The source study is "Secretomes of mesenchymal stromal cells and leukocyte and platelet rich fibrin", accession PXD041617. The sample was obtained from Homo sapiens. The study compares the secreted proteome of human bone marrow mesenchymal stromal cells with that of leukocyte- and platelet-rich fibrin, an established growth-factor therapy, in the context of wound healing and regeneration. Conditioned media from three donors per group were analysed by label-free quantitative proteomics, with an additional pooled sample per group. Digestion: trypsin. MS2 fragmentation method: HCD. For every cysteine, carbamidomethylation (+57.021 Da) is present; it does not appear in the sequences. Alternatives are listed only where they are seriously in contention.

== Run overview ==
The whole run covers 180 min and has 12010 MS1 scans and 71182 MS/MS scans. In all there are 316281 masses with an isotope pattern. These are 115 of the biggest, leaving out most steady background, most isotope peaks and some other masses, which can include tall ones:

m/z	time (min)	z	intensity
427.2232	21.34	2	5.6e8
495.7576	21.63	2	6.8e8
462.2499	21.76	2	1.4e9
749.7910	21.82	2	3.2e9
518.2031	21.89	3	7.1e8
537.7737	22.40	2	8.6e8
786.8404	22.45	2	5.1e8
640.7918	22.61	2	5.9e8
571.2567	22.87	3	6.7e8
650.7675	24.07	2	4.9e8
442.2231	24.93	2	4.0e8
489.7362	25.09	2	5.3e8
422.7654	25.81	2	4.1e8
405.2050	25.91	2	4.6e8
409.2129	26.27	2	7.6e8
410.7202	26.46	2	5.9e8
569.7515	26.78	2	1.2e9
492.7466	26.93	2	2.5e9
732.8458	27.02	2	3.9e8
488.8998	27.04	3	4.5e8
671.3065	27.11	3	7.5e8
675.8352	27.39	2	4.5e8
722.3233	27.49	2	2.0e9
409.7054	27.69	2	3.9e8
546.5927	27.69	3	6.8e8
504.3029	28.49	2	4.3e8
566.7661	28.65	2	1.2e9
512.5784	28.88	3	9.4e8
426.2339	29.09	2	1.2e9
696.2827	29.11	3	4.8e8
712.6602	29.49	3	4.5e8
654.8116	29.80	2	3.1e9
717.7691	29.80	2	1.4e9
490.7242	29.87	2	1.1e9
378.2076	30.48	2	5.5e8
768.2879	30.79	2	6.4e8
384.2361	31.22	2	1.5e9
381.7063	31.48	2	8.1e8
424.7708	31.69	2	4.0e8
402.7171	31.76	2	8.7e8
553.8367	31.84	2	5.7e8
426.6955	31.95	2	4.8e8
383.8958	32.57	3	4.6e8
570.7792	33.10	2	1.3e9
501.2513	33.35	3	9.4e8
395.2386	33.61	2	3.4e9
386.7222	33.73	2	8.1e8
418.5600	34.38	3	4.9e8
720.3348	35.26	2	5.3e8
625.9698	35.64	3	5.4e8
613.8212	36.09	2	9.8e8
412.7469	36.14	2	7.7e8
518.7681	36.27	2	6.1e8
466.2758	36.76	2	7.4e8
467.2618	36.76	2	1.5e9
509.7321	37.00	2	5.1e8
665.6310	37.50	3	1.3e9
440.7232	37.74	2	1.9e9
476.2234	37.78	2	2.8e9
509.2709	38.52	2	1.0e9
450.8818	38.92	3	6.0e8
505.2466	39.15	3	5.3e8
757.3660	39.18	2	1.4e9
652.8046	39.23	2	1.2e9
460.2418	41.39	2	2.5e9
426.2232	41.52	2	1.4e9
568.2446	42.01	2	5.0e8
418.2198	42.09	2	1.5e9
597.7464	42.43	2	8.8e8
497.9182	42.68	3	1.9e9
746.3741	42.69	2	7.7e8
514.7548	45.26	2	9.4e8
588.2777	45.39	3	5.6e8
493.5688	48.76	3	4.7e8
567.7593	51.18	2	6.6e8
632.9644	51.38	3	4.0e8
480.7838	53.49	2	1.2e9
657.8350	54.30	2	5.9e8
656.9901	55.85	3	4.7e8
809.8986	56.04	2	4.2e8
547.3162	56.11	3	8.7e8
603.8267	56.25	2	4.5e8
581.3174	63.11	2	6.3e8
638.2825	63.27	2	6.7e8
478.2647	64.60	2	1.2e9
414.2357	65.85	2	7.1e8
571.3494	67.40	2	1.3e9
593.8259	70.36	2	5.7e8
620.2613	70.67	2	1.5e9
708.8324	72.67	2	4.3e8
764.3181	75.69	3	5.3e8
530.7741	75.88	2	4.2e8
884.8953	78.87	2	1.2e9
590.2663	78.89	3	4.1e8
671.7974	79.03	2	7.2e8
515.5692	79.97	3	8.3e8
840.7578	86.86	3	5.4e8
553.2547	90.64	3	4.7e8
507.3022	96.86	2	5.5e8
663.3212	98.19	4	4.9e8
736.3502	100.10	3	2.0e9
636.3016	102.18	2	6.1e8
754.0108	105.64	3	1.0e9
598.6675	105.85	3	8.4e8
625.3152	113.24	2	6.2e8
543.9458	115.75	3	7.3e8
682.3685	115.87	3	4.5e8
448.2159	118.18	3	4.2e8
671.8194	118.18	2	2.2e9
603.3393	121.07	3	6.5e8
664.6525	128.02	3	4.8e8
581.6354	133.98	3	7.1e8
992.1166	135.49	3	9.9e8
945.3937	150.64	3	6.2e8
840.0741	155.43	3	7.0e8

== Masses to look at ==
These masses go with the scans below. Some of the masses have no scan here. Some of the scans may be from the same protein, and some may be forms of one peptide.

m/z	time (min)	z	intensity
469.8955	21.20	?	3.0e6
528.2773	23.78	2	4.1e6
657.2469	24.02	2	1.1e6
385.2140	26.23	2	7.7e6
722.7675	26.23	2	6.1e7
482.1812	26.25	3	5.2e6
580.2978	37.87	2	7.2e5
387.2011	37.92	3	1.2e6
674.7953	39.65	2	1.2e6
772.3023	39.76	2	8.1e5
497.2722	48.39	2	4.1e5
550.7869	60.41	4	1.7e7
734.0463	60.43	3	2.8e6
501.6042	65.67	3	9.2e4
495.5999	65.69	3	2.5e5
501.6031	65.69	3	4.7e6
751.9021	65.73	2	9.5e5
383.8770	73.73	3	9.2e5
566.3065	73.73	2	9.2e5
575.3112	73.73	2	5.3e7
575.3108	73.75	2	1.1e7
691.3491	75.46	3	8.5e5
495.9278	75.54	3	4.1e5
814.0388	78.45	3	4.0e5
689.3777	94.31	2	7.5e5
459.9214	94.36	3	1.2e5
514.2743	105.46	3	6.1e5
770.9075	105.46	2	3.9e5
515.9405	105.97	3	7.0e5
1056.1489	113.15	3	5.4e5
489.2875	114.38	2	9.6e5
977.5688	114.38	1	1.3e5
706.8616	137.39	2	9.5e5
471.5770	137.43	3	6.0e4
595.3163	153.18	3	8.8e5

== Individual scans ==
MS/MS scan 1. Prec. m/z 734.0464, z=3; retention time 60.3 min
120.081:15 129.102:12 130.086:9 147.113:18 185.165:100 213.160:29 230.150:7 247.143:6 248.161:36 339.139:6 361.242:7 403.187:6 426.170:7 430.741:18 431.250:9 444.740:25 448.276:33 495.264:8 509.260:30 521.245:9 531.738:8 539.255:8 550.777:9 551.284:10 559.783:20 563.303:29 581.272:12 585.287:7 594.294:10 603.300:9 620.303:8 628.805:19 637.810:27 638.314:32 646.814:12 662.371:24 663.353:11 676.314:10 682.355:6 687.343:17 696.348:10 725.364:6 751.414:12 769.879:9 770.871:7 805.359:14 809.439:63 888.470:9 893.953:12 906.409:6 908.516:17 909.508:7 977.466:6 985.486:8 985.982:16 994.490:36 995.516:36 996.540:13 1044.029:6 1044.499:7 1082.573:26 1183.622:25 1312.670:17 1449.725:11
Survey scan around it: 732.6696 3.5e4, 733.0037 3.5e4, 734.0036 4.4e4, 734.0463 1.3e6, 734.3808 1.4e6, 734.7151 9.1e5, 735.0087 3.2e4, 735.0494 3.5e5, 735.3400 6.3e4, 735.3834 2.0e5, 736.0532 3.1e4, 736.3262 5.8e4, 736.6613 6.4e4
Labelled peaks: y1 (147.11); y2 (248.16); y3 (361.24); y4 (448.28); y5 (563.30); y6 (662.37); y7 (809.44); y8 (908.52); y10 (1082.57); y11 (1183.62); y12 (1312.67); y13 (1449.73); y13++ (725.36); y16++ (893.95); y18++ (994.49); y19++ (1044.03); b2 (213.16); b7 (751.41); b8 (888.47); b8++ (444.74); b9++ (509.26); b10++ (559.78); b11++ (603.30); b12++ (646.81); b13++ (696.35); b14++ (769.88); y1-H2O (129.10); y1-NH3 (130.09); y2-H2O (230.15); y4-NH3 (431.25); y18-H2O++ (985.49); y18-NH3++ (985.98); b10-H2O++ (550.78); b11-H2O++ (594.29); b12-H2O++ (637.81); b13-H2O++ (687.34); a2 (185.17); int. VF (247.14); int. SNH (339.14); int. SNHS (426.17); imm F (120.08); b10-H2O++ iso1 (551.28); b12-H2O++ iso1 (638.31)
Interpretation: LVSNHSLHETSSVFVDSLTK
Probability correct: 99%
Not ruled out: -
Protein: Filamin-A (FLNA, P21333)

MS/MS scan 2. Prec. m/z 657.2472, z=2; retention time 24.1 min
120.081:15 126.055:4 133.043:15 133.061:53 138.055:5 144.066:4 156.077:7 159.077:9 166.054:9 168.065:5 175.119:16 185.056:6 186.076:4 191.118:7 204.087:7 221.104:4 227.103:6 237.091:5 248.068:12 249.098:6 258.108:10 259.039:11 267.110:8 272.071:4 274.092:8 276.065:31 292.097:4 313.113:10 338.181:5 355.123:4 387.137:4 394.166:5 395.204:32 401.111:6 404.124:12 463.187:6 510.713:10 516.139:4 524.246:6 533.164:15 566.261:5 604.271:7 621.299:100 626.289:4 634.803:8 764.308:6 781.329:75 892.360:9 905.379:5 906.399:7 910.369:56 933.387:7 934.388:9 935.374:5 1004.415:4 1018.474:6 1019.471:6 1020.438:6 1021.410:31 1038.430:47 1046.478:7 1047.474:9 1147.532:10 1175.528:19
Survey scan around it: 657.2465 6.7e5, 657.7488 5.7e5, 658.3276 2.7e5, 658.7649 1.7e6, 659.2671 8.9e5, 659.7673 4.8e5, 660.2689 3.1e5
Labelled peaks: y1 (175.12); y2 (338.18); y3 (395.20); y4 (524.25); y5 (621.30); y6 (781.33); y7 (910.37); y8 (1038.43); b2 (276.07); b3 (404.12); b4 (533.16); y5-NH3 (604.27); y6-NH3 (764.31); y7-H2O (892.36); y8-NH3 (1021.41); y8-H2O++ (510.71); b4-NH3 (516.14); a2 (248.07); int. PE (227.10); int. QE (258.11); imm C(cam) (133.04)
Interpretation: DCQECPEGYR
Probability correct: 99%
Not ruled out: -
Protein: Filamin-A (FLNA, P21333)

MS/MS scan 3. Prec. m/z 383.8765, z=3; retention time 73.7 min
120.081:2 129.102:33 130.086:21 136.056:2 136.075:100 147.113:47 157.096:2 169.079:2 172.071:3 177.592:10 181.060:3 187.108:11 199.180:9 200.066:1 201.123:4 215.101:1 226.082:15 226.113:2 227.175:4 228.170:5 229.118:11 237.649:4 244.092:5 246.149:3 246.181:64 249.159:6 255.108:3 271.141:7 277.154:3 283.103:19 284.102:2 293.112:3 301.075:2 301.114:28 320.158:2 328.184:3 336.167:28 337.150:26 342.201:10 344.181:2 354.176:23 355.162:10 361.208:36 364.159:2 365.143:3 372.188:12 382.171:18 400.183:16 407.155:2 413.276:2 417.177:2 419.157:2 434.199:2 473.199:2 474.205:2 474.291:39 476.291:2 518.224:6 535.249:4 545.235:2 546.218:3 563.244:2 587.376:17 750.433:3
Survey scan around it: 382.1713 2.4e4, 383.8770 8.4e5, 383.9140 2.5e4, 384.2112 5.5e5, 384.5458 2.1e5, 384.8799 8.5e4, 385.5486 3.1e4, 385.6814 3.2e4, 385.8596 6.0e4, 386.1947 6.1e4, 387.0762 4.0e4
Labelled peaks: y1 (147.11); y2 (246.18); y3 (361.21); y4 (474.29); y4++ (237.65); y5 (587.38); y6 (750.43); b2 (244.09); b3 (301.11); b4 (400.18); b5 (563.24); y1-H2O (129.10); y1-NH3 (130.09); y2-H2O (228.17); y3-NH3 (344.18); b2-H2O (226.08); b3-H2O (283.10); b4-H2O (382.17); b5-H2O (545.24); b5-NH3 (546.22); a4 (372.19); a5 (535.25); int. GV (157.10); int. NG (172.07); int. DV-CO (187.11); int. LI-CO (199.18); int. ID-CO (201.12); int. DV (215.10); int. LI (227.18); int. ID (229.12); int. YL-CO (249.16); int. NGV (271.14); int. YL (277.15); int. GVY (320.16); int. IDV (328.18); int. LID (342.20); int. NGVY (434.20); imm Y (136.08)
Interpretation: ENGVYLIDVK
Probability correct: 99%
Not ruled out: -
Protein: Filamin-A (FLNA, P21333)

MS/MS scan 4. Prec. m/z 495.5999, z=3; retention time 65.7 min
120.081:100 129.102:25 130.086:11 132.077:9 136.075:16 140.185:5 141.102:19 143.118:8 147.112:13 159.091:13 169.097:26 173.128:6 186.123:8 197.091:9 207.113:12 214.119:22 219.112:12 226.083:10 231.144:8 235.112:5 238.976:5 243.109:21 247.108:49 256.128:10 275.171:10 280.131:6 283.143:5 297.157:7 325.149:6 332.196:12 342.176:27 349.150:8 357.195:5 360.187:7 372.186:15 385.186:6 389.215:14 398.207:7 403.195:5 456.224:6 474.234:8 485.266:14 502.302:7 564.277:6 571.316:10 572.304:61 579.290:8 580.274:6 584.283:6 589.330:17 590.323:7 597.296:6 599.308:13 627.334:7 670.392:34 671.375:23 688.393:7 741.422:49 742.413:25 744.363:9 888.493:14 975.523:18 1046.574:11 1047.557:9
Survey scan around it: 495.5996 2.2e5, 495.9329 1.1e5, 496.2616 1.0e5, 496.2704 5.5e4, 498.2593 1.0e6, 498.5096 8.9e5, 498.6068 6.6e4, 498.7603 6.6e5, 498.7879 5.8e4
Labelled peaks: none made
Interpretation: unidentified

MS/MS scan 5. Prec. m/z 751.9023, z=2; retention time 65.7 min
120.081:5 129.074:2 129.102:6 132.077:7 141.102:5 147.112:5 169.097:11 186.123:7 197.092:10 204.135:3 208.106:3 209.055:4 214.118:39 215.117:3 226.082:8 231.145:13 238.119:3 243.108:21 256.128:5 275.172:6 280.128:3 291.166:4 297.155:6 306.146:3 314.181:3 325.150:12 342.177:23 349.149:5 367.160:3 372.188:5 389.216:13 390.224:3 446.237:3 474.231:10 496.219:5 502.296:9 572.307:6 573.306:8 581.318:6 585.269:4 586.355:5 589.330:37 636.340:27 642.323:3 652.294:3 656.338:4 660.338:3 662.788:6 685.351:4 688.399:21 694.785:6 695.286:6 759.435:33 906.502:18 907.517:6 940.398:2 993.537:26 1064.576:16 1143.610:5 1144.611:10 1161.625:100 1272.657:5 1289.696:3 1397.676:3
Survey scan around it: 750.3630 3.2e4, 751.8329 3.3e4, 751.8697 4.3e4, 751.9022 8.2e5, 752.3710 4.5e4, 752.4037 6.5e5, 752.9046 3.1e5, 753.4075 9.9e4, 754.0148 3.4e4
Labelled peaks: y1 (147.11); y3 (275.17); y4 (389.22); y5 (502.30); y6 (589.33); y7 (688.40); y8 (759.44); y9 (906.50); y10 (993.54); y11 (1064.58); y12 (1161.63); y12++ (581.32); y13 (1289.70); b2 (214.12); b3 (342.18); y1-H2O (129.10); y4-NH3 (372.19); y6-NH3 (572.31); y12-H2O (1143.61); y12-NH3 (1144.61); y13-NH3 (1272.66); y13-H2O++ (636.34); b2-NH3 (197.09); b3-NH3 (325.15); a2 (186.12); a3 (314.18); int. PA-CO (141.10); int. PA (169.10); int. PAS-H2O (238.12); int. NQ (243.11); int. PAS (256.13); int. QPA (297.16); int. ASF (306.15); int. PASFA (474.23); int. PASFAV (573.31); imm F (120.08)
Interpretation: VNQPASFAVSLNGAK
Probability correct: 99%
Not ruled out: -
Protein: Filamin-A (FLNA, P21333)

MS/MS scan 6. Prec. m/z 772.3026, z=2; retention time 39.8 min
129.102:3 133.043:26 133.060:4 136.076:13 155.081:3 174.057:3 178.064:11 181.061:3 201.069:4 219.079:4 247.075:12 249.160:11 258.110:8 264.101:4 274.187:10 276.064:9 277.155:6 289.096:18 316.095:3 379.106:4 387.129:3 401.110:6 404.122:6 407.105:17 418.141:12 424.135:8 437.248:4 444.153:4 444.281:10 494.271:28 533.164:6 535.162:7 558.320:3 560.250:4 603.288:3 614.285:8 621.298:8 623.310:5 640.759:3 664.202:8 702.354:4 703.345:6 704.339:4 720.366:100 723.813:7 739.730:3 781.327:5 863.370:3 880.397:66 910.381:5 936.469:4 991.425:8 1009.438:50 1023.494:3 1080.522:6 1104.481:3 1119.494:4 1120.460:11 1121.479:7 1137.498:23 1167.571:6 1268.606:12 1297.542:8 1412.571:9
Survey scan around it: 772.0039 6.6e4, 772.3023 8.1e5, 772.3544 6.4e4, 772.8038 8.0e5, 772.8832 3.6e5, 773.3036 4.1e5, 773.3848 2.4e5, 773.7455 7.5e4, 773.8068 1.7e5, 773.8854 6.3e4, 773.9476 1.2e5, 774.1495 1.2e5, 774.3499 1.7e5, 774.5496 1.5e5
Labelled peaks: y2 (274.19); y3 (437.25); y4 (494.27); y5 (623.31); y6 (720.37); y7 (880.40); y8 (1009.44); y9 (1137.50); b2 (247.08); b3 (407.11); b4 (535.16); b5 (664.20); y6-H2O (702.35); y6-NH3 (703.35); y7-NH3 (863.37); y8-H2O (991.43); y9-H2O (1119.49); y9-NH3 (1120.46); y9-H2O++ (560.25); y10-NH3++ (640.76); a2 (219.08); a3 (379.11); int. QE (258.11); int. DC (276.06); int. CQ (289.10); int. DCQ (404.12); int. CQE (418.14); int. CPEG (444.15); int. DCQE (533.16); int. PEGYR (603.29); imm C(cam) (133.04); imm Y (136.08)
Interpretation: MDCQECPEGYRV
Probability correct: 99%
Not ruled out: -
Protein: Filamin-A (FLNA, P21333)

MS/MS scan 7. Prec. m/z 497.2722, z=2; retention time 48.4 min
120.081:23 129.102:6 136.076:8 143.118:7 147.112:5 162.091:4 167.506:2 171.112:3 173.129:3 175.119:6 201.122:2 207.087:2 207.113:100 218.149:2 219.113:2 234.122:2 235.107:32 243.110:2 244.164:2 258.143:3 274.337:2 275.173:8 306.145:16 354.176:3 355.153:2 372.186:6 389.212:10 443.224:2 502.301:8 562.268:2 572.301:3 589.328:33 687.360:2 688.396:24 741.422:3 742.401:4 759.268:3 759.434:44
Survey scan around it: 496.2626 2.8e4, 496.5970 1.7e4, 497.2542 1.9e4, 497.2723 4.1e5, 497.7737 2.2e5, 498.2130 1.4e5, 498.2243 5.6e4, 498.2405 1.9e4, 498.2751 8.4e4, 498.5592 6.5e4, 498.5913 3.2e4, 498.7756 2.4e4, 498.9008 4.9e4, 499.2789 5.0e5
Against scan 5, the neutral mass is about 509.26 Da lighter. The peaks in common include that scan's y1, y3, y4, y5, y6, y7 and y8.
Labelled peaks: y1 (147.11); y2 (218.15); y3 (275.17); y4 (389.21); y5 (502.30); y6 (589.33); y7 (688.40); y8 (759.43); b2 (235.11); b3 (306.15); y1-H2O (129.10); y2-NH3 (201.12); y3-NH3 (258.14); y4-NH3 (372.19); y6-NH3 (572.30); y8-H2O (741.42); y8-NH3 (742.40); a2 (207.11); int. AV-CO (143.12); int. AV (171.11); int. FA (219.11); int. NGA (243.11); imm F (120.08)
Interpretation: SFAVSLNGAK
Probability correct: 99%
Not ruled out: -
Protein: Filamin-A (FLNA, P21333)

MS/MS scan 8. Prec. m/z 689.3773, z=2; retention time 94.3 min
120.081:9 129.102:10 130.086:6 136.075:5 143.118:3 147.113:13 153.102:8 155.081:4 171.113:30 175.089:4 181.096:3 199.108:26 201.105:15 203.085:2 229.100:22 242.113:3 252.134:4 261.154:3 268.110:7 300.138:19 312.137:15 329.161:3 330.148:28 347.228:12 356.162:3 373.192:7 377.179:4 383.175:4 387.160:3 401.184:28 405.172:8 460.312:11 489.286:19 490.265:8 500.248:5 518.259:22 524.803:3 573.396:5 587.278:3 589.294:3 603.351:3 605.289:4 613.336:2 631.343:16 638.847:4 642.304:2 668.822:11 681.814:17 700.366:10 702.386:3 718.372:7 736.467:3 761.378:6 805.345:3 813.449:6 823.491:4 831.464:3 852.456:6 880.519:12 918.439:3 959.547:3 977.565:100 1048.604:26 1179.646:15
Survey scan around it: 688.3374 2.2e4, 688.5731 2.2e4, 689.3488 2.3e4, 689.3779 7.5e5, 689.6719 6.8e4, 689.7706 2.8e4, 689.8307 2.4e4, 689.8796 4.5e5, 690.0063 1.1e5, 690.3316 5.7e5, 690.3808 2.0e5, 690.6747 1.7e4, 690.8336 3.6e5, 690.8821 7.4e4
Labelled peaks: y1 (147.11); y3 (347.23); y4 (460.31); y5 (573.40); y6 (736.47); y7 (823.49); y8 (880.52); y9 (977.57); y9++ (489.29); y10 (1048.60); y10++ (524.80); y11 (1179.65); y12++ (638.85); b2 (199.11); b3 (330.15); b4 (401.18); b8 (805.35); b9 (918.44); y1-H2O (129.10); y1-NH3 (130.09); y9-H2O (959.55); b2-H2O (181.10); b3-H2O (312.14); b4-H2O (383.18); a2 (171.11); a4 (373.19); int. PG (155.08); int. MA-CO (175.09); int. PM-CO (201.11); int. MA (203.09); int. PM (229.10); int. PGS (242.11); int. PMA (300.14); int. PGSYL (518.26); int. PGSYLI (631.34); imm Y (136.08)
Interpretation: TPMAPGSYLISIK
Probability correct: 99%
Not ruled out: -
Protein: Filamin-A (FLNA, P21333)

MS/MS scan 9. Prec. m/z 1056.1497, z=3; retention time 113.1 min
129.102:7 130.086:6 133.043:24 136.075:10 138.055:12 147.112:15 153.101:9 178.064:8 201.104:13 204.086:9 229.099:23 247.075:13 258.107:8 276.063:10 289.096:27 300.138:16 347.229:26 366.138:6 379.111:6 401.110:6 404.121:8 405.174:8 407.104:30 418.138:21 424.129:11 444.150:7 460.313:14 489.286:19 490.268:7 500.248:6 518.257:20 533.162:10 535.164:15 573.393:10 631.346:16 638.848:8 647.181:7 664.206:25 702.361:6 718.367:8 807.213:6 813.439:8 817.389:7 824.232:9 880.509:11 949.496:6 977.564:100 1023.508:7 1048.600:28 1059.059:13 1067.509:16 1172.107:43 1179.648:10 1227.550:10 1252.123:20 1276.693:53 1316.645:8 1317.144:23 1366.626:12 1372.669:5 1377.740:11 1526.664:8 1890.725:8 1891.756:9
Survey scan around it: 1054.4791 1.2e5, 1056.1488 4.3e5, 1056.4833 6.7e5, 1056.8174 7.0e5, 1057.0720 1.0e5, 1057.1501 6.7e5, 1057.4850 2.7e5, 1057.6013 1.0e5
Compared with scan 6, this peptide measures about 1622.84 Da heavier. The peaks in common include scan 6's b2, b3, b4 and b5.
Labelled peaks: y1 (147.11); y3 (347.23); y4 (460.31); y5 (573.39); y8 (880.51); y9 (977.56); y9++ (489.29); y10 (1048.60); y11 (1179.65); y12 (1276.69); y12++ (638.85); y13 (1377.74); y19++ (1059.06); y21++ (1172.11); y22++ (1252.12); y23++ (1316.65); b2 (247.08); b3 (407.10); b4 (535.16); b5 (664.21); b6 (824.23); b15 (1890.73); y1-H2O (129.10); y1-NH3 (130.09); b5-NH3 (647.18); b6-NH3 (807.21); a3 (379.11); int. PM-CO (201.10); int. PM (229.10); int. QE (258.11); int. DC (276.06); int. CQ (289.10); int. PMA (300.14); int. DCQ (404.12); int. PGSY (405.17); int. CQE (418.14); int. PGSYL (518.26); int. DCQE (533.16); int. PGSYLI (631.35); int. PEGYRV (702.36); imm C(cam) (133.04); imm Y (136.08); y23++ iso1 (1317.14)
Interpretation: MDCQECPEGYRVTYTPMAPGSYLISIK
Probability correct: 99%
Not ruled out: -
Protein: Filamin-A (FLNA, P21333)

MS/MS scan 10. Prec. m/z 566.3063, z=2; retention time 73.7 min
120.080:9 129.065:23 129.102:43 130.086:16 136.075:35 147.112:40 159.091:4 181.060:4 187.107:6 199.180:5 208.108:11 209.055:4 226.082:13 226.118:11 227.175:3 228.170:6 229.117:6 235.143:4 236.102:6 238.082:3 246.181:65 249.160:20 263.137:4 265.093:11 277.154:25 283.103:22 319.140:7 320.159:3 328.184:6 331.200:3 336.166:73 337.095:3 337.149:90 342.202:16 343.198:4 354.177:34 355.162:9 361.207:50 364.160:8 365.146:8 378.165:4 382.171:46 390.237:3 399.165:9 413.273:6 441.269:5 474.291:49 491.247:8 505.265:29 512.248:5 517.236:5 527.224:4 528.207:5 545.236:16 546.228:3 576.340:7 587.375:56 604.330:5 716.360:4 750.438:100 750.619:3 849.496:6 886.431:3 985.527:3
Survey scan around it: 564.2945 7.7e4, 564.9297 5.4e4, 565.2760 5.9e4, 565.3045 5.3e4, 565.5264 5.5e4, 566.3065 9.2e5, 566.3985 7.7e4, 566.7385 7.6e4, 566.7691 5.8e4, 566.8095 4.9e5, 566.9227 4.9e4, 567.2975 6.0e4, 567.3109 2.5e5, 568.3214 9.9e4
Against scan 3, this peptide measures about 18.01 Da lighter. The peaks in common include scan 3's y1, y2, y3, y4, y5 and y6. Shifted by that mass: that scan's b2 to 226.08, b3 to 283.10, b4 to 382.17, b5 to 545.24.
Labelled peaks: y1 (147.11); y2 (246.18); y3 (361.21); y4 (474.29); y5 (587.38); y6 (750.44); b2 (226.08); b3 (283.10); b4 (382.17); b5 (545.24); b8 (886.43); y1-H2O (129.10); y1-NH3 (130.09); y2-H2O (228.17); y3-H2O (343.20); b2-NH3 (209.06); b3-H2O (265.09); b4-H2O (364.16); b4-NH3 (365.15); b5-H2O (527.22); b5-NH3 (528.21); a4 (354.18); a5 (517.24); int. LI-CO (199.18); int. LI (227.18); int. ID (229.12); int. VY-CO (235.14); int. YL-CO (249.16); int. VY (263.14); int. YL (277.15); int. GVY (320.16); int. IDV (328.18); int. LID (342.20); int. YLI (390.24); int. LIDV (441.27); int. YLID (505.27); imm Y (136.08)
Interpretation: (pyro)-ENGVYLIDVK
Probability correct: 70%
Not ruled out: -
Protein: Filamin-A (FLNA, P21333), if the peptide is right

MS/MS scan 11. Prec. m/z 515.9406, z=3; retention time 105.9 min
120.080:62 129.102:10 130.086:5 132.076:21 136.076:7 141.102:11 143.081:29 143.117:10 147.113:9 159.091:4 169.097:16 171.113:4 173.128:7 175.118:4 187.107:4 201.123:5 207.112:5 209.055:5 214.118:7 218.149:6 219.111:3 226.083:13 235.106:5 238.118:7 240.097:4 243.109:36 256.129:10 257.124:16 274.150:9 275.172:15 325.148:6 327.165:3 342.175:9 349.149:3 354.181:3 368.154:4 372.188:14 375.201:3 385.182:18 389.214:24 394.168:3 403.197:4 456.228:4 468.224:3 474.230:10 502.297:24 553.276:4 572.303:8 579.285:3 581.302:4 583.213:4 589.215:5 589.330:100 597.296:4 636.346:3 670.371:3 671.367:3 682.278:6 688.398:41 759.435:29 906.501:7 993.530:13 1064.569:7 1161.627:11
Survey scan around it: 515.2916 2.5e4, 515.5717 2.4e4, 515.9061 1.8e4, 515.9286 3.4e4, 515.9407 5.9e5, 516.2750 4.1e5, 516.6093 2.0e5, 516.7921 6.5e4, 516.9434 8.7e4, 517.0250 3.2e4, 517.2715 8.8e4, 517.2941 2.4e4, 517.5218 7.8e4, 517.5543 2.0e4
Against scan 5, the neutral mass is about 43.01 Da heavier. The peaks in common include that scan's y5, y6, y7, y8, y9, y10, y11 and y12. Shifted by that mass: that scan's b2 to 257.12, b3 to 385.18.
Labelled peaks: y1 (147.11); y2 (218.15); y3 (275.17); y4 (389.21); y5 (502.30); y6 (589.33); y7 (688.40); y8 (759.44); y9 (906.50); y10 (993.53); y11 (1064.57); y12 (1161.63); b1 (143.08); b2 (257.12); b3 (385.18); b5 (553.28); y1-H2O (129.10); y1-NH3 (130.09); y2-NH3 (201.12); y4-NH3 (372.19); y6-NH3 (572.30); y7-NH3 (671.37); y13-H2O++ (636.35); b2-NH3 (240.10); b3-NH3 (368.15); int. PA-CO (141.10); int. AV-CO (143.12); int. PA (169.10); int. AV (171.11); int. VS (187.11); int. SF-CO (207.11); int. FA (219.11); int. SF (235.11); int. PAS-H2O (238.12); int. NQ (243.11); int. PAS (256.13); int. PASF (403.20); imm F (120.08)
Interpretation: (carb)-VNQPASFAVSLNGAK
Probability correct: 80%
Not ruled out: -
Protein: Filamin-A (FLNA, P21333), if the peptide is right

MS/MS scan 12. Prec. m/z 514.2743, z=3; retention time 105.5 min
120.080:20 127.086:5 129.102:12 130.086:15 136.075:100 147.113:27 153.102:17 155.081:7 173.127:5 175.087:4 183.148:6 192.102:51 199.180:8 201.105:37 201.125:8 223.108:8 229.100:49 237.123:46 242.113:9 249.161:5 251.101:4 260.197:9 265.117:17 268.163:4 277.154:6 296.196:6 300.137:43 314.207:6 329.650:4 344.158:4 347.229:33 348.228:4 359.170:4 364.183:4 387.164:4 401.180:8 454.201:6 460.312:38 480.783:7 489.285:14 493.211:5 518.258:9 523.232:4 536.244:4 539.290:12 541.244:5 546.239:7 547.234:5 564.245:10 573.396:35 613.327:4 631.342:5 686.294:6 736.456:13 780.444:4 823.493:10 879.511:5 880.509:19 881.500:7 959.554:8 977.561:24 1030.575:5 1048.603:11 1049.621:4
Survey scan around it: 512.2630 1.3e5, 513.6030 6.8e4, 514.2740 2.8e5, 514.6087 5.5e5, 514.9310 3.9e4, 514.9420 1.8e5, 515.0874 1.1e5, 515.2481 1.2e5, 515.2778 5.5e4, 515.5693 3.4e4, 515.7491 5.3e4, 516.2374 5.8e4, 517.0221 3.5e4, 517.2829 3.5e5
Against scan 8, the neutral mass is about 163.06 Da heavier. Recurring here: scan 8's y4, y5, y6, y7, y8, y9, y9++ and y10. Shifted by that mass: that scan's b3 to 493.21 (b4 here), b4 to 564.25 (b5 here).
Labelled peaks: y1 (147.11); y2 (260.20); y3 (347.23); y4 (460.31); y5 (573.40); y6 (736.46); y7 (823.49); y8 (880.51); y9 (977.56); y9++ (489.29); y10 (1048.60); b2 (265.12); b4 (493.21); b5 (564.25); y1-H2O (129.10); y1-NH3 (130.09); y9-H2O (959.55); b3-H2O (344.16); b5-H2O (546.24); a2 (237.12); int. PG-CO (127.09); int. PG (155.08); int. IS-CO (173.13); int. PM-CO (201.11); int. IS (201.13); int. SY-CO (223.11); int. PM (229.10); int. PGS (242.11); int. YL-CO (249.16); int. SY (251.10); int. YL (277.15); int. LIS-H2O (296.20); int. PMA (300.14); int. LIS (314.21); int. SYL (364.18); int. PGSYL (518.26); int. PMAPGS (541.24); int. PGSYLI (631.34); imm Y (136.08)
Interpretation: YTPMAPGSYLISIK
Probability correct: 99%
Not ruled out: -
Protein: Filamin-A (FLNA, P21333)

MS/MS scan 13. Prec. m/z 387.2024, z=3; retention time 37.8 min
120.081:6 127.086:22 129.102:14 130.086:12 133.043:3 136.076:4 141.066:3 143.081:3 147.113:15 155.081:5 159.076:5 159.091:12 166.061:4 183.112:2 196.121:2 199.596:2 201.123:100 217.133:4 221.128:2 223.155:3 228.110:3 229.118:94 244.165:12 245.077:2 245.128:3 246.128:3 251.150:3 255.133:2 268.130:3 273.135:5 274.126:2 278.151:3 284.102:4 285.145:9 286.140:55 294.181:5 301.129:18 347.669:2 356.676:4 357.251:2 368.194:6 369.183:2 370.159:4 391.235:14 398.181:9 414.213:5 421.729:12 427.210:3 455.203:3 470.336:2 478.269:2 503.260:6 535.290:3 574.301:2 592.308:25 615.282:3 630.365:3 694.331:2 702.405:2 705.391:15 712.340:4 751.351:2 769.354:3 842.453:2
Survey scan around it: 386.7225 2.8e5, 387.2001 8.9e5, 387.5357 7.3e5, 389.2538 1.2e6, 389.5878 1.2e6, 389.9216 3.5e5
Labelled peaks: y1 (147.11); y2 (294.18); y3 (391.24); y3++ (196.12); y4 (478.27); y5 (535.29); y6 (592.31); y7 (705.39); y8 (842.45); y8++ (421.73); y9++ (503.26); y10+++ (368.19); b2 (155.08); b4 (455.20); b8 (769.35); y1-H2O (129.10); y1-NH3 (130.09); y6-H2O (574.30); b8-H2O (751.35); a2 (127.09); a4 (427.21); int. PYH (398.18); int. YHI (414.21); imm F (120.08); imm Y (136.08)
Interpretation: GPYHIGGSPFK
Probability correct: 99%
Not ruled out: -
Protein: Filamin-A (FLNA, P21333)

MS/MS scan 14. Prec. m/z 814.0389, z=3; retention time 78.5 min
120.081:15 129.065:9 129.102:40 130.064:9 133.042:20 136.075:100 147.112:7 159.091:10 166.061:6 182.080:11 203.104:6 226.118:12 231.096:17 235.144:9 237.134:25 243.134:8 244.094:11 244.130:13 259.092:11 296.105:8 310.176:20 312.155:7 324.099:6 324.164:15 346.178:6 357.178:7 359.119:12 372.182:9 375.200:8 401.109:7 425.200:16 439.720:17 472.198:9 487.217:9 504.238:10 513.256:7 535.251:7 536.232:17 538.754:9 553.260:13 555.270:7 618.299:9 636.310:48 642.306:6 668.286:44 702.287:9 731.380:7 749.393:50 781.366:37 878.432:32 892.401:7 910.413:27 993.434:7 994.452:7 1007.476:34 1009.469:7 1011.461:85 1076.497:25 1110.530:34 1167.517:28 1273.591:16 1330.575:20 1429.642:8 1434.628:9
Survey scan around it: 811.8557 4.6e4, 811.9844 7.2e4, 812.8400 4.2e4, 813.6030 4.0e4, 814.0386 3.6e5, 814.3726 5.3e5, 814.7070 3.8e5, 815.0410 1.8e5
Labelled peaks: y1 (182.08); y2 (310.18); y3 (425.20); y4 (553.26); y5 (668.29); y6 (781.37); y7 (910.41); y8 (1011.46); y9 (1110.53); y10 (1273.59); b2 (237.13); b3 (324.16); b7 (636.31); b8 (749.39); b8++ (375.20); b9 (878.43); b9++ (439.72); b10 (1007.48); b10++ (504.24); b11 (1167.52); b12 (1330.58); b13 (1429.64); y4-H2O (535.25); y4-NH3 (536.23); y7-H2O (892.40); b7-H2O (618.30); b8-H2O (731.38); int. GA (129.07); int. TE-CO (203.10); int. TE (231.10); int. LE (243.13); int. DQ (244.09); int. DK (244.13); int. EE (259.09); int. CY-CO (296.11); int. CY (324.10); int. IDQ (357.18); int. DQD (359.12); int. DQDK (487.22); imm C(cam) (133.04); imm Y (136.08)
Interpretation: VHSPSGALEECYVTEIDQDKY
Probability correct: 99%
Not ruled out: -
Protein: Filamin-A (FLNA, P21333)

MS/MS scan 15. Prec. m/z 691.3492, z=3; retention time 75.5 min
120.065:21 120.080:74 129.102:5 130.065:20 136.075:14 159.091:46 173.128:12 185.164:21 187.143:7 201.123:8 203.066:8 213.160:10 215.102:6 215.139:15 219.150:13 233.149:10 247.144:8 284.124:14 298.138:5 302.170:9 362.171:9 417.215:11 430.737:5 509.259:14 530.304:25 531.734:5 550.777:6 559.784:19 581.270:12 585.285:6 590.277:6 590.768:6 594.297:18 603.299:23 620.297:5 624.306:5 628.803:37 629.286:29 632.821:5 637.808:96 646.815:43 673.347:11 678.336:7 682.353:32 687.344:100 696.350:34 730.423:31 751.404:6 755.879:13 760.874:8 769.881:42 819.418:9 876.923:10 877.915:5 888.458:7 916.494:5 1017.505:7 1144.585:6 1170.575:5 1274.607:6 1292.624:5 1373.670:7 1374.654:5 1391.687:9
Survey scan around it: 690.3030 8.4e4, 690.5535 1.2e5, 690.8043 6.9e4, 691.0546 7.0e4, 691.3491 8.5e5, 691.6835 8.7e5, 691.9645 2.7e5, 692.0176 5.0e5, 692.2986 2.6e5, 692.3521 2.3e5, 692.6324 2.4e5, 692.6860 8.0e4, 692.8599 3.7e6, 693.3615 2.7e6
Against scan 1, this peptide measures about 128.09 Da lighter. Recurring here: that scan's b7, b8, b9++, b10++, b11++, b12++, b13++ and b14++. Shifted by that mass: scan 1's y2 to 120.07 (y1 here), y3 to 233.15 (y2 here).
Labelled peaks: y1 (120.07); y2 (233.15); b2 (213.16); b7 (751.40); b8 (888.46); b9 (1017.51); b9++ (509.26); b10++ (559.78); b11++ (603.30); b12 (1292.62); b12++ (646.82); b13 (1391.69); b13++ (696.35); b14++ (769.88); b15++ (819.42); b16++ (876.92); y2-H2O (215.14); y3-H2O (302.17); y16-H2O++ (877.92); b10-H2O++ (550.78); b11-H2O++ (594.30); b12-H2O (1274.61); b12-H2O++ (637.81); b13-H2O (1373.67); b13-NH3 (1374.65); b13-H2O++ (687.34); b14-H2O++ (760.87); a2 (185.16); int. SL-CO (173.13); int. SL (201.12); int. DS (203.07); int. VD (215.10); int. VF-CO (219.15); int. VF (247.14); int. FVD (362.17); imm F (120.08)
Interpretation: LVSNHSLHETSSVFVDSLT
Probability correct: 99%
Not ruled out: -
Protein: Filamin-A (FLNA, P21333)

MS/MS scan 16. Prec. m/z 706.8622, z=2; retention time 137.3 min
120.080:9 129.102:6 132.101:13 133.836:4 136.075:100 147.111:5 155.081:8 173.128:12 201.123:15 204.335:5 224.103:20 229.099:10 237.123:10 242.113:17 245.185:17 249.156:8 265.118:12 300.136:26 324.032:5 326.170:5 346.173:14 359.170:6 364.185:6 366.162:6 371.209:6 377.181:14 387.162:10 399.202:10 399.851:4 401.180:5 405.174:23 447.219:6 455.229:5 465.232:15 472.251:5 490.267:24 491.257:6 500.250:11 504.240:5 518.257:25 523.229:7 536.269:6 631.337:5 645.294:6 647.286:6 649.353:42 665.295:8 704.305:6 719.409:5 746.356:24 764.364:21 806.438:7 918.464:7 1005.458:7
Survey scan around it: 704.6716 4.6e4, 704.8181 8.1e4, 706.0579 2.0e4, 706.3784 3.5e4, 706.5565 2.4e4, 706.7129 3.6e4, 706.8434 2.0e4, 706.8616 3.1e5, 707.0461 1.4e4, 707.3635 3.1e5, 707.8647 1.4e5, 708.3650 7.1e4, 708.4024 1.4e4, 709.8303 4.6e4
Labelled peaks: y1 (132.10); y2 (245.19); y6 (649.35); b2 (201.12); b3 (364.19); b4 (465.23); b7 (764.36); b10 (1005.46); y6-H2O (631.34); b3-H2O (346.17); b4-H2O (447.22); b7-H2O (746.36); a2 (173.13); int. PG (155.08); int. PGS-H2O (224.10); int. PM (229.10); int. TY-CO (237.12); int. PGS (242.11); int. TY (265.12); int. PMA (300.14); int. TYT (366.16); int. PGSY (405.17); int. PGSYL (518.26); imm Y (136.08)
Interpretation: VTYTPMAPGSYLI
Probability correct: 99%
Not ruled out: -
Protein: Filamin-A (FLNA, P21333)

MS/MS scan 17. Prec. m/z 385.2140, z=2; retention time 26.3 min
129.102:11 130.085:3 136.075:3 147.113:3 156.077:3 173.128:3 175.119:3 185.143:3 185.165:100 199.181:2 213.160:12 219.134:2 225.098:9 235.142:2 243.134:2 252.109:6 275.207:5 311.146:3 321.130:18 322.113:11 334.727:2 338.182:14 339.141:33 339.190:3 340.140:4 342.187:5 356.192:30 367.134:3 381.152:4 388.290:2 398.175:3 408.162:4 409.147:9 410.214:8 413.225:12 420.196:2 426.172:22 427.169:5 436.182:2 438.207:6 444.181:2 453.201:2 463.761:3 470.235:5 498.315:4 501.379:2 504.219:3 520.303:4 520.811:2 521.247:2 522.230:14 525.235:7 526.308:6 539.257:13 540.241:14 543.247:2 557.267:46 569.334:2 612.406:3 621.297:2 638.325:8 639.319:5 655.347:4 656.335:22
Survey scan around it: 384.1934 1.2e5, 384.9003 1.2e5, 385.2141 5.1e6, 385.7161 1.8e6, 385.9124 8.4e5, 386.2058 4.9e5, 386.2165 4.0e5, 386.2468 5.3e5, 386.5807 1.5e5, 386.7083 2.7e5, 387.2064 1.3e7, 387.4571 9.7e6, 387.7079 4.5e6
Labelled peaks: y2 (219.13); y3 (356.19); y4 (470.24); y5 (557.27); y6 (656.34); b2 (213.16); b6 (638.33); y3-H2O (338.18); y5-H2O (539.26); y5-NH3 (540.24); b6-NH3 (621.30); a2 (185.17); int. HS (225.10); int. NH (252.11); int. SNH-H2O (321.13); int. SNH (339.14); int. SNHS (426.17); int. VSNH (438.21)
Interpretation: LVSNHSL
Probability correct: 99%
Not ruled out: -
Protein: Filamin-A (FLNA, P21333)

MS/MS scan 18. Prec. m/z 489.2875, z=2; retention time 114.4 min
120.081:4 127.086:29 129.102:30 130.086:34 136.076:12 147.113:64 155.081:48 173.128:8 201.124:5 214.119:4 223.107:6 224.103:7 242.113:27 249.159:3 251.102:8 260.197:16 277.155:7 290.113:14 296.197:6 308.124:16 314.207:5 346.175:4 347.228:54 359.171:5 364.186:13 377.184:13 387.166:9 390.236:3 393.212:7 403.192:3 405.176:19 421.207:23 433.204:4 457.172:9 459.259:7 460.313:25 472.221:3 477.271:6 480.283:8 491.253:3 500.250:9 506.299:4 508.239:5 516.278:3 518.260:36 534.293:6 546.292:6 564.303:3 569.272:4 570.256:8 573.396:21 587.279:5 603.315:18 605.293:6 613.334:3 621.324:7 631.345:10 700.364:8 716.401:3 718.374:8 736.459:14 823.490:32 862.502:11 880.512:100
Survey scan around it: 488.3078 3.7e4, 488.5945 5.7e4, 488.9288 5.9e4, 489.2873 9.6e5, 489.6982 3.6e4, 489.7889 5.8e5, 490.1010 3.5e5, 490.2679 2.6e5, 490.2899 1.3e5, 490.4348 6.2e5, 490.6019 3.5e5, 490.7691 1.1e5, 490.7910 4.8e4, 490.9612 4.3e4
Against scan 8, the neutral mass is about 400.18 Da lighter. Shared peaks include scan 8's y1, y3, y4, y5, y6, y7 and y8. Shifted by that mass: that scan's b8 to 405.18 (b4 here), b9 to 518.26 (b5 here).
Labelled peaks: y1 (147.11); y2 (260.20); y3 (347.23); y4 (460.31); y5 (573.40); y6 (736.46); y7 (823.49); y8 (880.51); b2 (155.08); b3 (242.11); b4 (405.18); b5 (518.26); b6 (631.35); b7 (718.37); y1-H2O (129.10); y1-NH3 (130.09); y8-H2O (862.50); b3-H2O (224.10); b4-H2O (387.17); b5-H2O (500.25); b6-H2O (613.33); b7-H2O (700.36); a2 (127.09); a3 (214.12); a4 (377.18); precursor-H2O++ (480.28); int. IS-CO (173.13); int. IS (201.12); int. SY-CO (223.11); int. YL-CO (249.16); int. SY (251.10); int. YL (277.16); int. GSY-H2O (290.11); int. LIS-H2O (296.20); int. GSY (308.12); int. LIS (314.21); int. SYL-H2O (346.18); int. SYL (364.19); int. YLI (390.24); int. GSYL (421.21); int. SYLI (477.27); imm Y (136.08)
Interpretation: PGSYLISIK
Probability correct: 99%
Not ruled out: -
Protein: Filamin-A (FLNA, P21333)

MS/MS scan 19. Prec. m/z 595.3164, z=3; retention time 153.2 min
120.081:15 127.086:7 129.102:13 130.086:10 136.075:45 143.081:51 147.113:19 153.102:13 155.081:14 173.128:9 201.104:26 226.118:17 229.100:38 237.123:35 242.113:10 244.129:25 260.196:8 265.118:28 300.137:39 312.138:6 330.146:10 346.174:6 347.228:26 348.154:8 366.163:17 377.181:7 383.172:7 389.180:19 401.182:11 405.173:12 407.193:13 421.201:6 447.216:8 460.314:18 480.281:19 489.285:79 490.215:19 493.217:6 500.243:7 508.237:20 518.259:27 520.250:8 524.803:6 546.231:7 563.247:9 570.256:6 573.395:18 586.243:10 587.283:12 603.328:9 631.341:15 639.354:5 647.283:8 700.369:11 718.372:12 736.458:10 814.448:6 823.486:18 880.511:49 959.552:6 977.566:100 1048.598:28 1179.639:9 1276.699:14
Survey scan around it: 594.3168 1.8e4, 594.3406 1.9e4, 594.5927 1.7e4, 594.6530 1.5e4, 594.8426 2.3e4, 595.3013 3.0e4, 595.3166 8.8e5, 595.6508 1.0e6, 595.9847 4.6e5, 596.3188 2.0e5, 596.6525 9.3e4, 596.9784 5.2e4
Against scan 12, the neutral mass is about 243.13 Da heavier. Shared peaks include scan 12's y4, y5, y6, y7, y8, y9, y9++ and y10. Moved by the same mass: that scan's b2 to 508.24 (b4 here).
Labelled peaks: y1 (147.11); y2 (260.20); y3 (347.23); y4 (460.31); y5 (573.40); y6 (736.46); y7 (823.49); y8 (880.51); y9 (977.57); y9++ (489.29); y10 (1048.60); y10++ (524.80); y11 (1179.64); y12 (1276.70); b1 (143.08); b2 (244.13); b3 (407.19); b4 (508.24); y1-H2O (129.10); y1-NH3 (130.09); y9-H2O (959.55); y9-H2O++ (480.28); b2-H2O (226.12); b3-H2O (389.18); b5-H2O (587.28); int. PG-CO (127.09); int. PG (155.08); int. PM-CO (201.10); int. PM (229.10); int. TY-CO (237.12); int. PGS (242.11); int. TY (265.12); int. PMA (300.14); int. TPM-H2O (312.14); int. TPM (330.15); int. TYT-H2O (348.15); int. TYT (366.16); int. TPMA (401.18); int. PGSY (405.17); int. PGSYL (518.26); int. PGSYLI (631.34); imm Y (136.08)
Interpretation: (carb)-VTYTPMAPGSYLISIK
Probability correct: 90%
Not ruled out: -
Protein: Filamin-A (FLNA, P21333)

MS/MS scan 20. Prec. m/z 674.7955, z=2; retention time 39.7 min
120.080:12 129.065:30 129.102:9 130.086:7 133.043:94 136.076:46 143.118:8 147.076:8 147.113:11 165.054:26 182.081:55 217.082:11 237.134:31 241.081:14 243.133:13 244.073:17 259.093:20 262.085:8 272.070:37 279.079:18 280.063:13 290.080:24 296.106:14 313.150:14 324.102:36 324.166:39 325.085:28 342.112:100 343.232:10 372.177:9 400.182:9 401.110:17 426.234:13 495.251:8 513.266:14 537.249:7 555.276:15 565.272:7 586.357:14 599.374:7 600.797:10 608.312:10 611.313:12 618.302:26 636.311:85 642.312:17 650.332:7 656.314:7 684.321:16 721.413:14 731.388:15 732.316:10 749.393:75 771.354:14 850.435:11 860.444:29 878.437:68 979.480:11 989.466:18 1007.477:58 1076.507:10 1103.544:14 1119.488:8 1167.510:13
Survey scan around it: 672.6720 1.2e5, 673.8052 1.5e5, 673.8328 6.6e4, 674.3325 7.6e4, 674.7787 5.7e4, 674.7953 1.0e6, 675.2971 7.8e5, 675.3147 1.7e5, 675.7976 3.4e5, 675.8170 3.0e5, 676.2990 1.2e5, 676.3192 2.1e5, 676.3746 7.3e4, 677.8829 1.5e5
Relative to scan 14, this peptide measures about 1091.52 Da lighter. Recurring here: that scan's b2, b3, b7, b8, b9, b10, b11 and y1.
Labelled peaks: y1 (182.08); y2 (342.11); b2 (237.13); b3 (324.17); b6 (565.27); b7 (636.31); b8 (749.39); b9 (878.44); b10 (1007.48); b11 (1167.51); y2-H2O (324.10); b7-H2O (618.30); b8-H2O (731.39); b10-H2O (989.47); a7 (608.31); a10 (979.48); int. GA (129.07); int. EE-H2O (241.08); int. LE (243.13); int. EE (259.09); int. EC-CO (262.09); int. EC-H2O (272.07); int. EC (290.08); int. PSGA (313.15); int. LEE (372.18); int. PSGAL (426.23); int. PSGALE (555.28); imm C(cam) (133.04); imm Y (136.08)
Interpretation: VHSPSGALEECY
Probability correct: 99%
Not ruled out: -
Protein: Filamin-A (FLNA, P21333)

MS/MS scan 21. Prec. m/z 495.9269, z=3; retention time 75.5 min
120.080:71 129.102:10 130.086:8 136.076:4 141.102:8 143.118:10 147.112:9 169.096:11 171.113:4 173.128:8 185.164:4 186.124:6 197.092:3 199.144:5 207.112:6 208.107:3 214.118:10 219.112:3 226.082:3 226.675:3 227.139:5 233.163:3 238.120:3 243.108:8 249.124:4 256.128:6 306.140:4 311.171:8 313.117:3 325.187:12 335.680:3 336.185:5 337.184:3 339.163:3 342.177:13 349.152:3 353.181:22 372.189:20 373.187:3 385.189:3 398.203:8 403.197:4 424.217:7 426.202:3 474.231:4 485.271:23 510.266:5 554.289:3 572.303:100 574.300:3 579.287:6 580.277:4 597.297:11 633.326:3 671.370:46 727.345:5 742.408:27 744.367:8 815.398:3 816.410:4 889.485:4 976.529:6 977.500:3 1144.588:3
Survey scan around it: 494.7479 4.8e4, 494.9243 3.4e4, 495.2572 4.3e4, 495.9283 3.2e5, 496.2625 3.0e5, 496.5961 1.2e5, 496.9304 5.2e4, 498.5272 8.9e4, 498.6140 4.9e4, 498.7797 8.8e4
Against scan 5, the neutral mass is about 17.03 Da lighter. Shared peaks include scan 5's b2, b3 and y1. Shifted by that mass: scan 5's y4 to 372.19, y5 to 485.27, y6 to 572.30, y7 to 671.37, y8 to 742.41.
Labelled peaks: y1 (147.11); y4 (372.19); y5 (485.27); y6 (572.30); y7 (671.37); y7++ (336.19); y8 (742.41); y9 (889.49); y12 (1144.59); b2 (214.12); b3 (342.18); b5 (510.27); b6 (597.30); b7 (744.37); b8 (815.40); y1-H2O (129.10); y1-NH3 (130.09); y6-H2O (554.29); b2-NH3 (197.09); b6-H2O (579.29); b6-NH3 (580.28); b7-NH3 (727.35); a2 (186.12); int. PA-CO (141.10); int. AV-CO (143.12); int. PA (169.10); int. AV (171.11); int. FA (219.11); int. N(-nh3)GA (226.08); int. PAS-H2O (238.12); int. NQ (243.11); int. PAS (256.13); int. LN(-nh3)GA (339.16); int. PASF (403.20); int. PASFA (474.23); imm F (120.08)
Interpretation: VNQPASFAVSLN(-nh3)GAK
Probability correct: 70%
Not ruled out: -
Protein: Filamin-A (FLNA, P21333), if the peptide is right

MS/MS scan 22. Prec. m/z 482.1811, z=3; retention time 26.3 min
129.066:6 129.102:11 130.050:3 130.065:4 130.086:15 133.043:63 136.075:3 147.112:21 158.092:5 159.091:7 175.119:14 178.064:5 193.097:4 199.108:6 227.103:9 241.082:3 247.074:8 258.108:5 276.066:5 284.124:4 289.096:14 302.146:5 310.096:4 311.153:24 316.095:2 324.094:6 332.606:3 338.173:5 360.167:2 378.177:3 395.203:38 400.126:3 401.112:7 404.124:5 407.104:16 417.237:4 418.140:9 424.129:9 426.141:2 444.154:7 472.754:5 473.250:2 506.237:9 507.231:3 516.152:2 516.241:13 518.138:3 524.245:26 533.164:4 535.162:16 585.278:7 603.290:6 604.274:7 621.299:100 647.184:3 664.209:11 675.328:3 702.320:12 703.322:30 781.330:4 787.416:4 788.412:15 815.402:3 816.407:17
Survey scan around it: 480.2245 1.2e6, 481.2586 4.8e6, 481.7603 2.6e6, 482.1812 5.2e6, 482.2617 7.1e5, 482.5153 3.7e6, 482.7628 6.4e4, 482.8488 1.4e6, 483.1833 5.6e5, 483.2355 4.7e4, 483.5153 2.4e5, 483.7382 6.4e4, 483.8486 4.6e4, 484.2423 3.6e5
Against scan 6, this peptide measures about 99.07 Da lighter. Shared peaks include scan 6's b2, b3, b4 and b5. Moved by the same mass: scan 6's y2 to 175.12 (y1 here), y4 to 395.20 (y3 here), y5 to 524.25 (y4 here), y6 to 621.30 (y5 here), y7 to 781.33 (y6 here).
Labelled peaks: y1 (175.12); y3 (395.20); y4 (524.25); y5 (621.30); y5++ (311.15); y6 (781.33); b2 (247.07); b3 (407.10); b4 (535.16); b5 (664.21); y1-NH3 (158.09); y3-NH3 (378.18); y4-H2O (506.24); y5-H2O (603.29); y5-NH3 (604.27); y5-H2O++ (302.15); b4-NH3 (518.14); b5-NH3 (647.18); int. PE-CO (199.11); int. PE (227.10); int. QE (258.11); int. DC (276.07); int. PEG (284.12); int. CQ (289.10); int. CQE-H2O (400.13); int. DCQ (404.12); int. CQE (418.14); int. CPEG (444.15); int. DCQE (533.16); imm C(cam) (133.04); imm Y (136.08)
Interpretation: MDCQECPEGYR
Probability correct: 99%
Not ruled out: -
Protein: Filamin-A (FLNA, P21333)

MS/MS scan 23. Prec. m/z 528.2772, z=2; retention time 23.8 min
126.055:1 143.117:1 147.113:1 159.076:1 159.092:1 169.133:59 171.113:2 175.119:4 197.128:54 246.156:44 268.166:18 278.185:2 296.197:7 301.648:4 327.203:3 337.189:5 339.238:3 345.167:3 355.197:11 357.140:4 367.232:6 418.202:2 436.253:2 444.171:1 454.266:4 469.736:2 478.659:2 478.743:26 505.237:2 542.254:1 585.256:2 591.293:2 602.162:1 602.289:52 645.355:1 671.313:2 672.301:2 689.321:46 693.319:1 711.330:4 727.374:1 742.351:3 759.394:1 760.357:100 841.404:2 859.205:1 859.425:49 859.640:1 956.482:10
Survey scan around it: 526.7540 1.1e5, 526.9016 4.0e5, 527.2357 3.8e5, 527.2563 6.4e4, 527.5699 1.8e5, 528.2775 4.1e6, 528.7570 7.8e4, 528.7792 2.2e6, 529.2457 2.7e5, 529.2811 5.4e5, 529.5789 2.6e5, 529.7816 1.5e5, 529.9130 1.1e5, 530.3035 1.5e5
Labelled peaks: y1 (175.12); y2 (246.16); y4 (418.20); y5 (505.24); y6 (602.29); y6++ (301.65); y7 (689.32); y7++ (345.17); y8 (760.36); y9 (859.43); y10 (956.48); y10++ (478.74); b2 (197.13); b3 (296.20); b4 (367.23); b5 (454.27); y6-NH3 (585.26); y7-H2O (671.31); y8-H2O (742.35); y10-H2O++ (469.74); b3-H2O (278.19); b5-H2O (436.25); a2 (169.13); a4 (339.24); int. VA-CO (143.12); int. AS (159.08); int. VA (171.11); int. PVA (268.17); int. PVAS (355.20); int. PSGD (357.14)
Interpretation: VPVASPSGDAR
Probability correct: 99%
Not ruled out: -
Protein: Filamin-A (FLNA, P21333)

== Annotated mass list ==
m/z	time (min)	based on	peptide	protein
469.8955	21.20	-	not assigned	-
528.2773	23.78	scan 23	VPVASPSGDAR	FLNA
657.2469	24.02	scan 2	DCQECPEGYR	FLNA
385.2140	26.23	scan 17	LVSNHSL	FLNA
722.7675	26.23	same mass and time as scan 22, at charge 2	MDCQECPEGYR	FLNA
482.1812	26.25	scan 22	MDCQECPEGYR	FLNA
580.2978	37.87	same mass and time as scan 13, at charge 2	GPYHIGGSPFK	FLNA
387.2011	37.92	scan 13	GPYHIGGSPFK	FLNA
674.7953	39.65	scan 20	VHSPSGALEECY	FLNA
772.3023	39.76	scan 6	MDCQECPEGYRV	FLNA
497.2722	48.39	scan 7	SFAVSLNGAK	FLNA
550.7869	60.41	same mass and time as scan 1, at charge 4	LVSNHSLHETSSVFVDSLTK	FLNA
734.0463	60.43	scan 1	LVSNHSLHETSSVFVDSLTK	FLNA
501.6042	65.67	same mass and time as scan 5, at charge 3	VNQPASFAVSLNGAK	FLNA
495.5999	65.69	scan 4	not assigned	-
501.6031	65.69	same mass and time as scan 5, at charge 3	VNQPASFAVSLNGAK	FLNA
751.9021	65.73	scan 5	VNQPASFAVSLNGAK	FLNA
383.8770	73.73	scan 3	ENGVYLIDVK	FLNA
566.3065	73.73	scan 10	(pyro)-ENGVYLIDVK (uncertain)	FLNA, if the peptide is right
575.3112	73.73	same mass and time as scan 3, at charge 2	ENGVYLIDVK	FLNA
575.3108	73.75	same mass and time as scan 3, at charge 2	ENGVYLIDVK	FLNA
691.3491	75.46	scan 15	LVSNHSLHETSSVFVDSLT	FLNA
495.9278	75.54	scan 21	VNQPASFAVSLN(-nh3)GAK (uncertain)	FLNA, if the peptide is right
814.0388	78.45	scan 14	VHSPSGALEECYVTEIDQDKY	FLNA
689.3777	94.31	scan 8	TPMAPGSYLISIK	FLNA
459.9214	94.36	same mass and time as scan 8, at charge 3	TPMAPGSYLISIK	FLNA
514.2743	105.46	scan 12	YTPMAPGSYLISIK	FLNA
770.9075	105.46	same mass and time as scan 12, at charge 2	YTPMAPGSYLISIK	FLNA
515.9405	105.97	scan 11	(carb)-VNQPASFAVSLNGAK (uncertain)	FLNA, if the peptide is right
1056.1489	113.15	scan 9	MDCQECPEGYRVTYTPMAPGSYLISIK	FLNA
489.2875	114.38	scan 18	PGSYLISIK	FLNA
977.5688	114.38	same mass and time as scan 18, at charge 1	PGSYLISIK	FLNA
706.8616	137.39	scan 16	VTYTPMAPGSYLI	FLNA
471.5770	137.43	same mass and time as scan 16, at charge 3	VTYTPMAPGSYLI	FLNA
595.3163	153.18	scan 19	(carb)-VTYTPMAPGSYLISIK	FLNA

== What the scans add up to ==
- Scans 1, 2, 3, 5, 6, 7, 8, 9, 12, 13, 14, 15, 16, 17, 18, 19, 20, 22 and 23: 19 peptides of Filamin-A (FLNA, P21333). These scans cover residues 2323-2333, 2347-2361, 2368-2388, 2396-2405, 2474-2500, 2503-2513 and 2521-2540 of its 2647 residues. Scans 10, 11 and 21 may belong here too.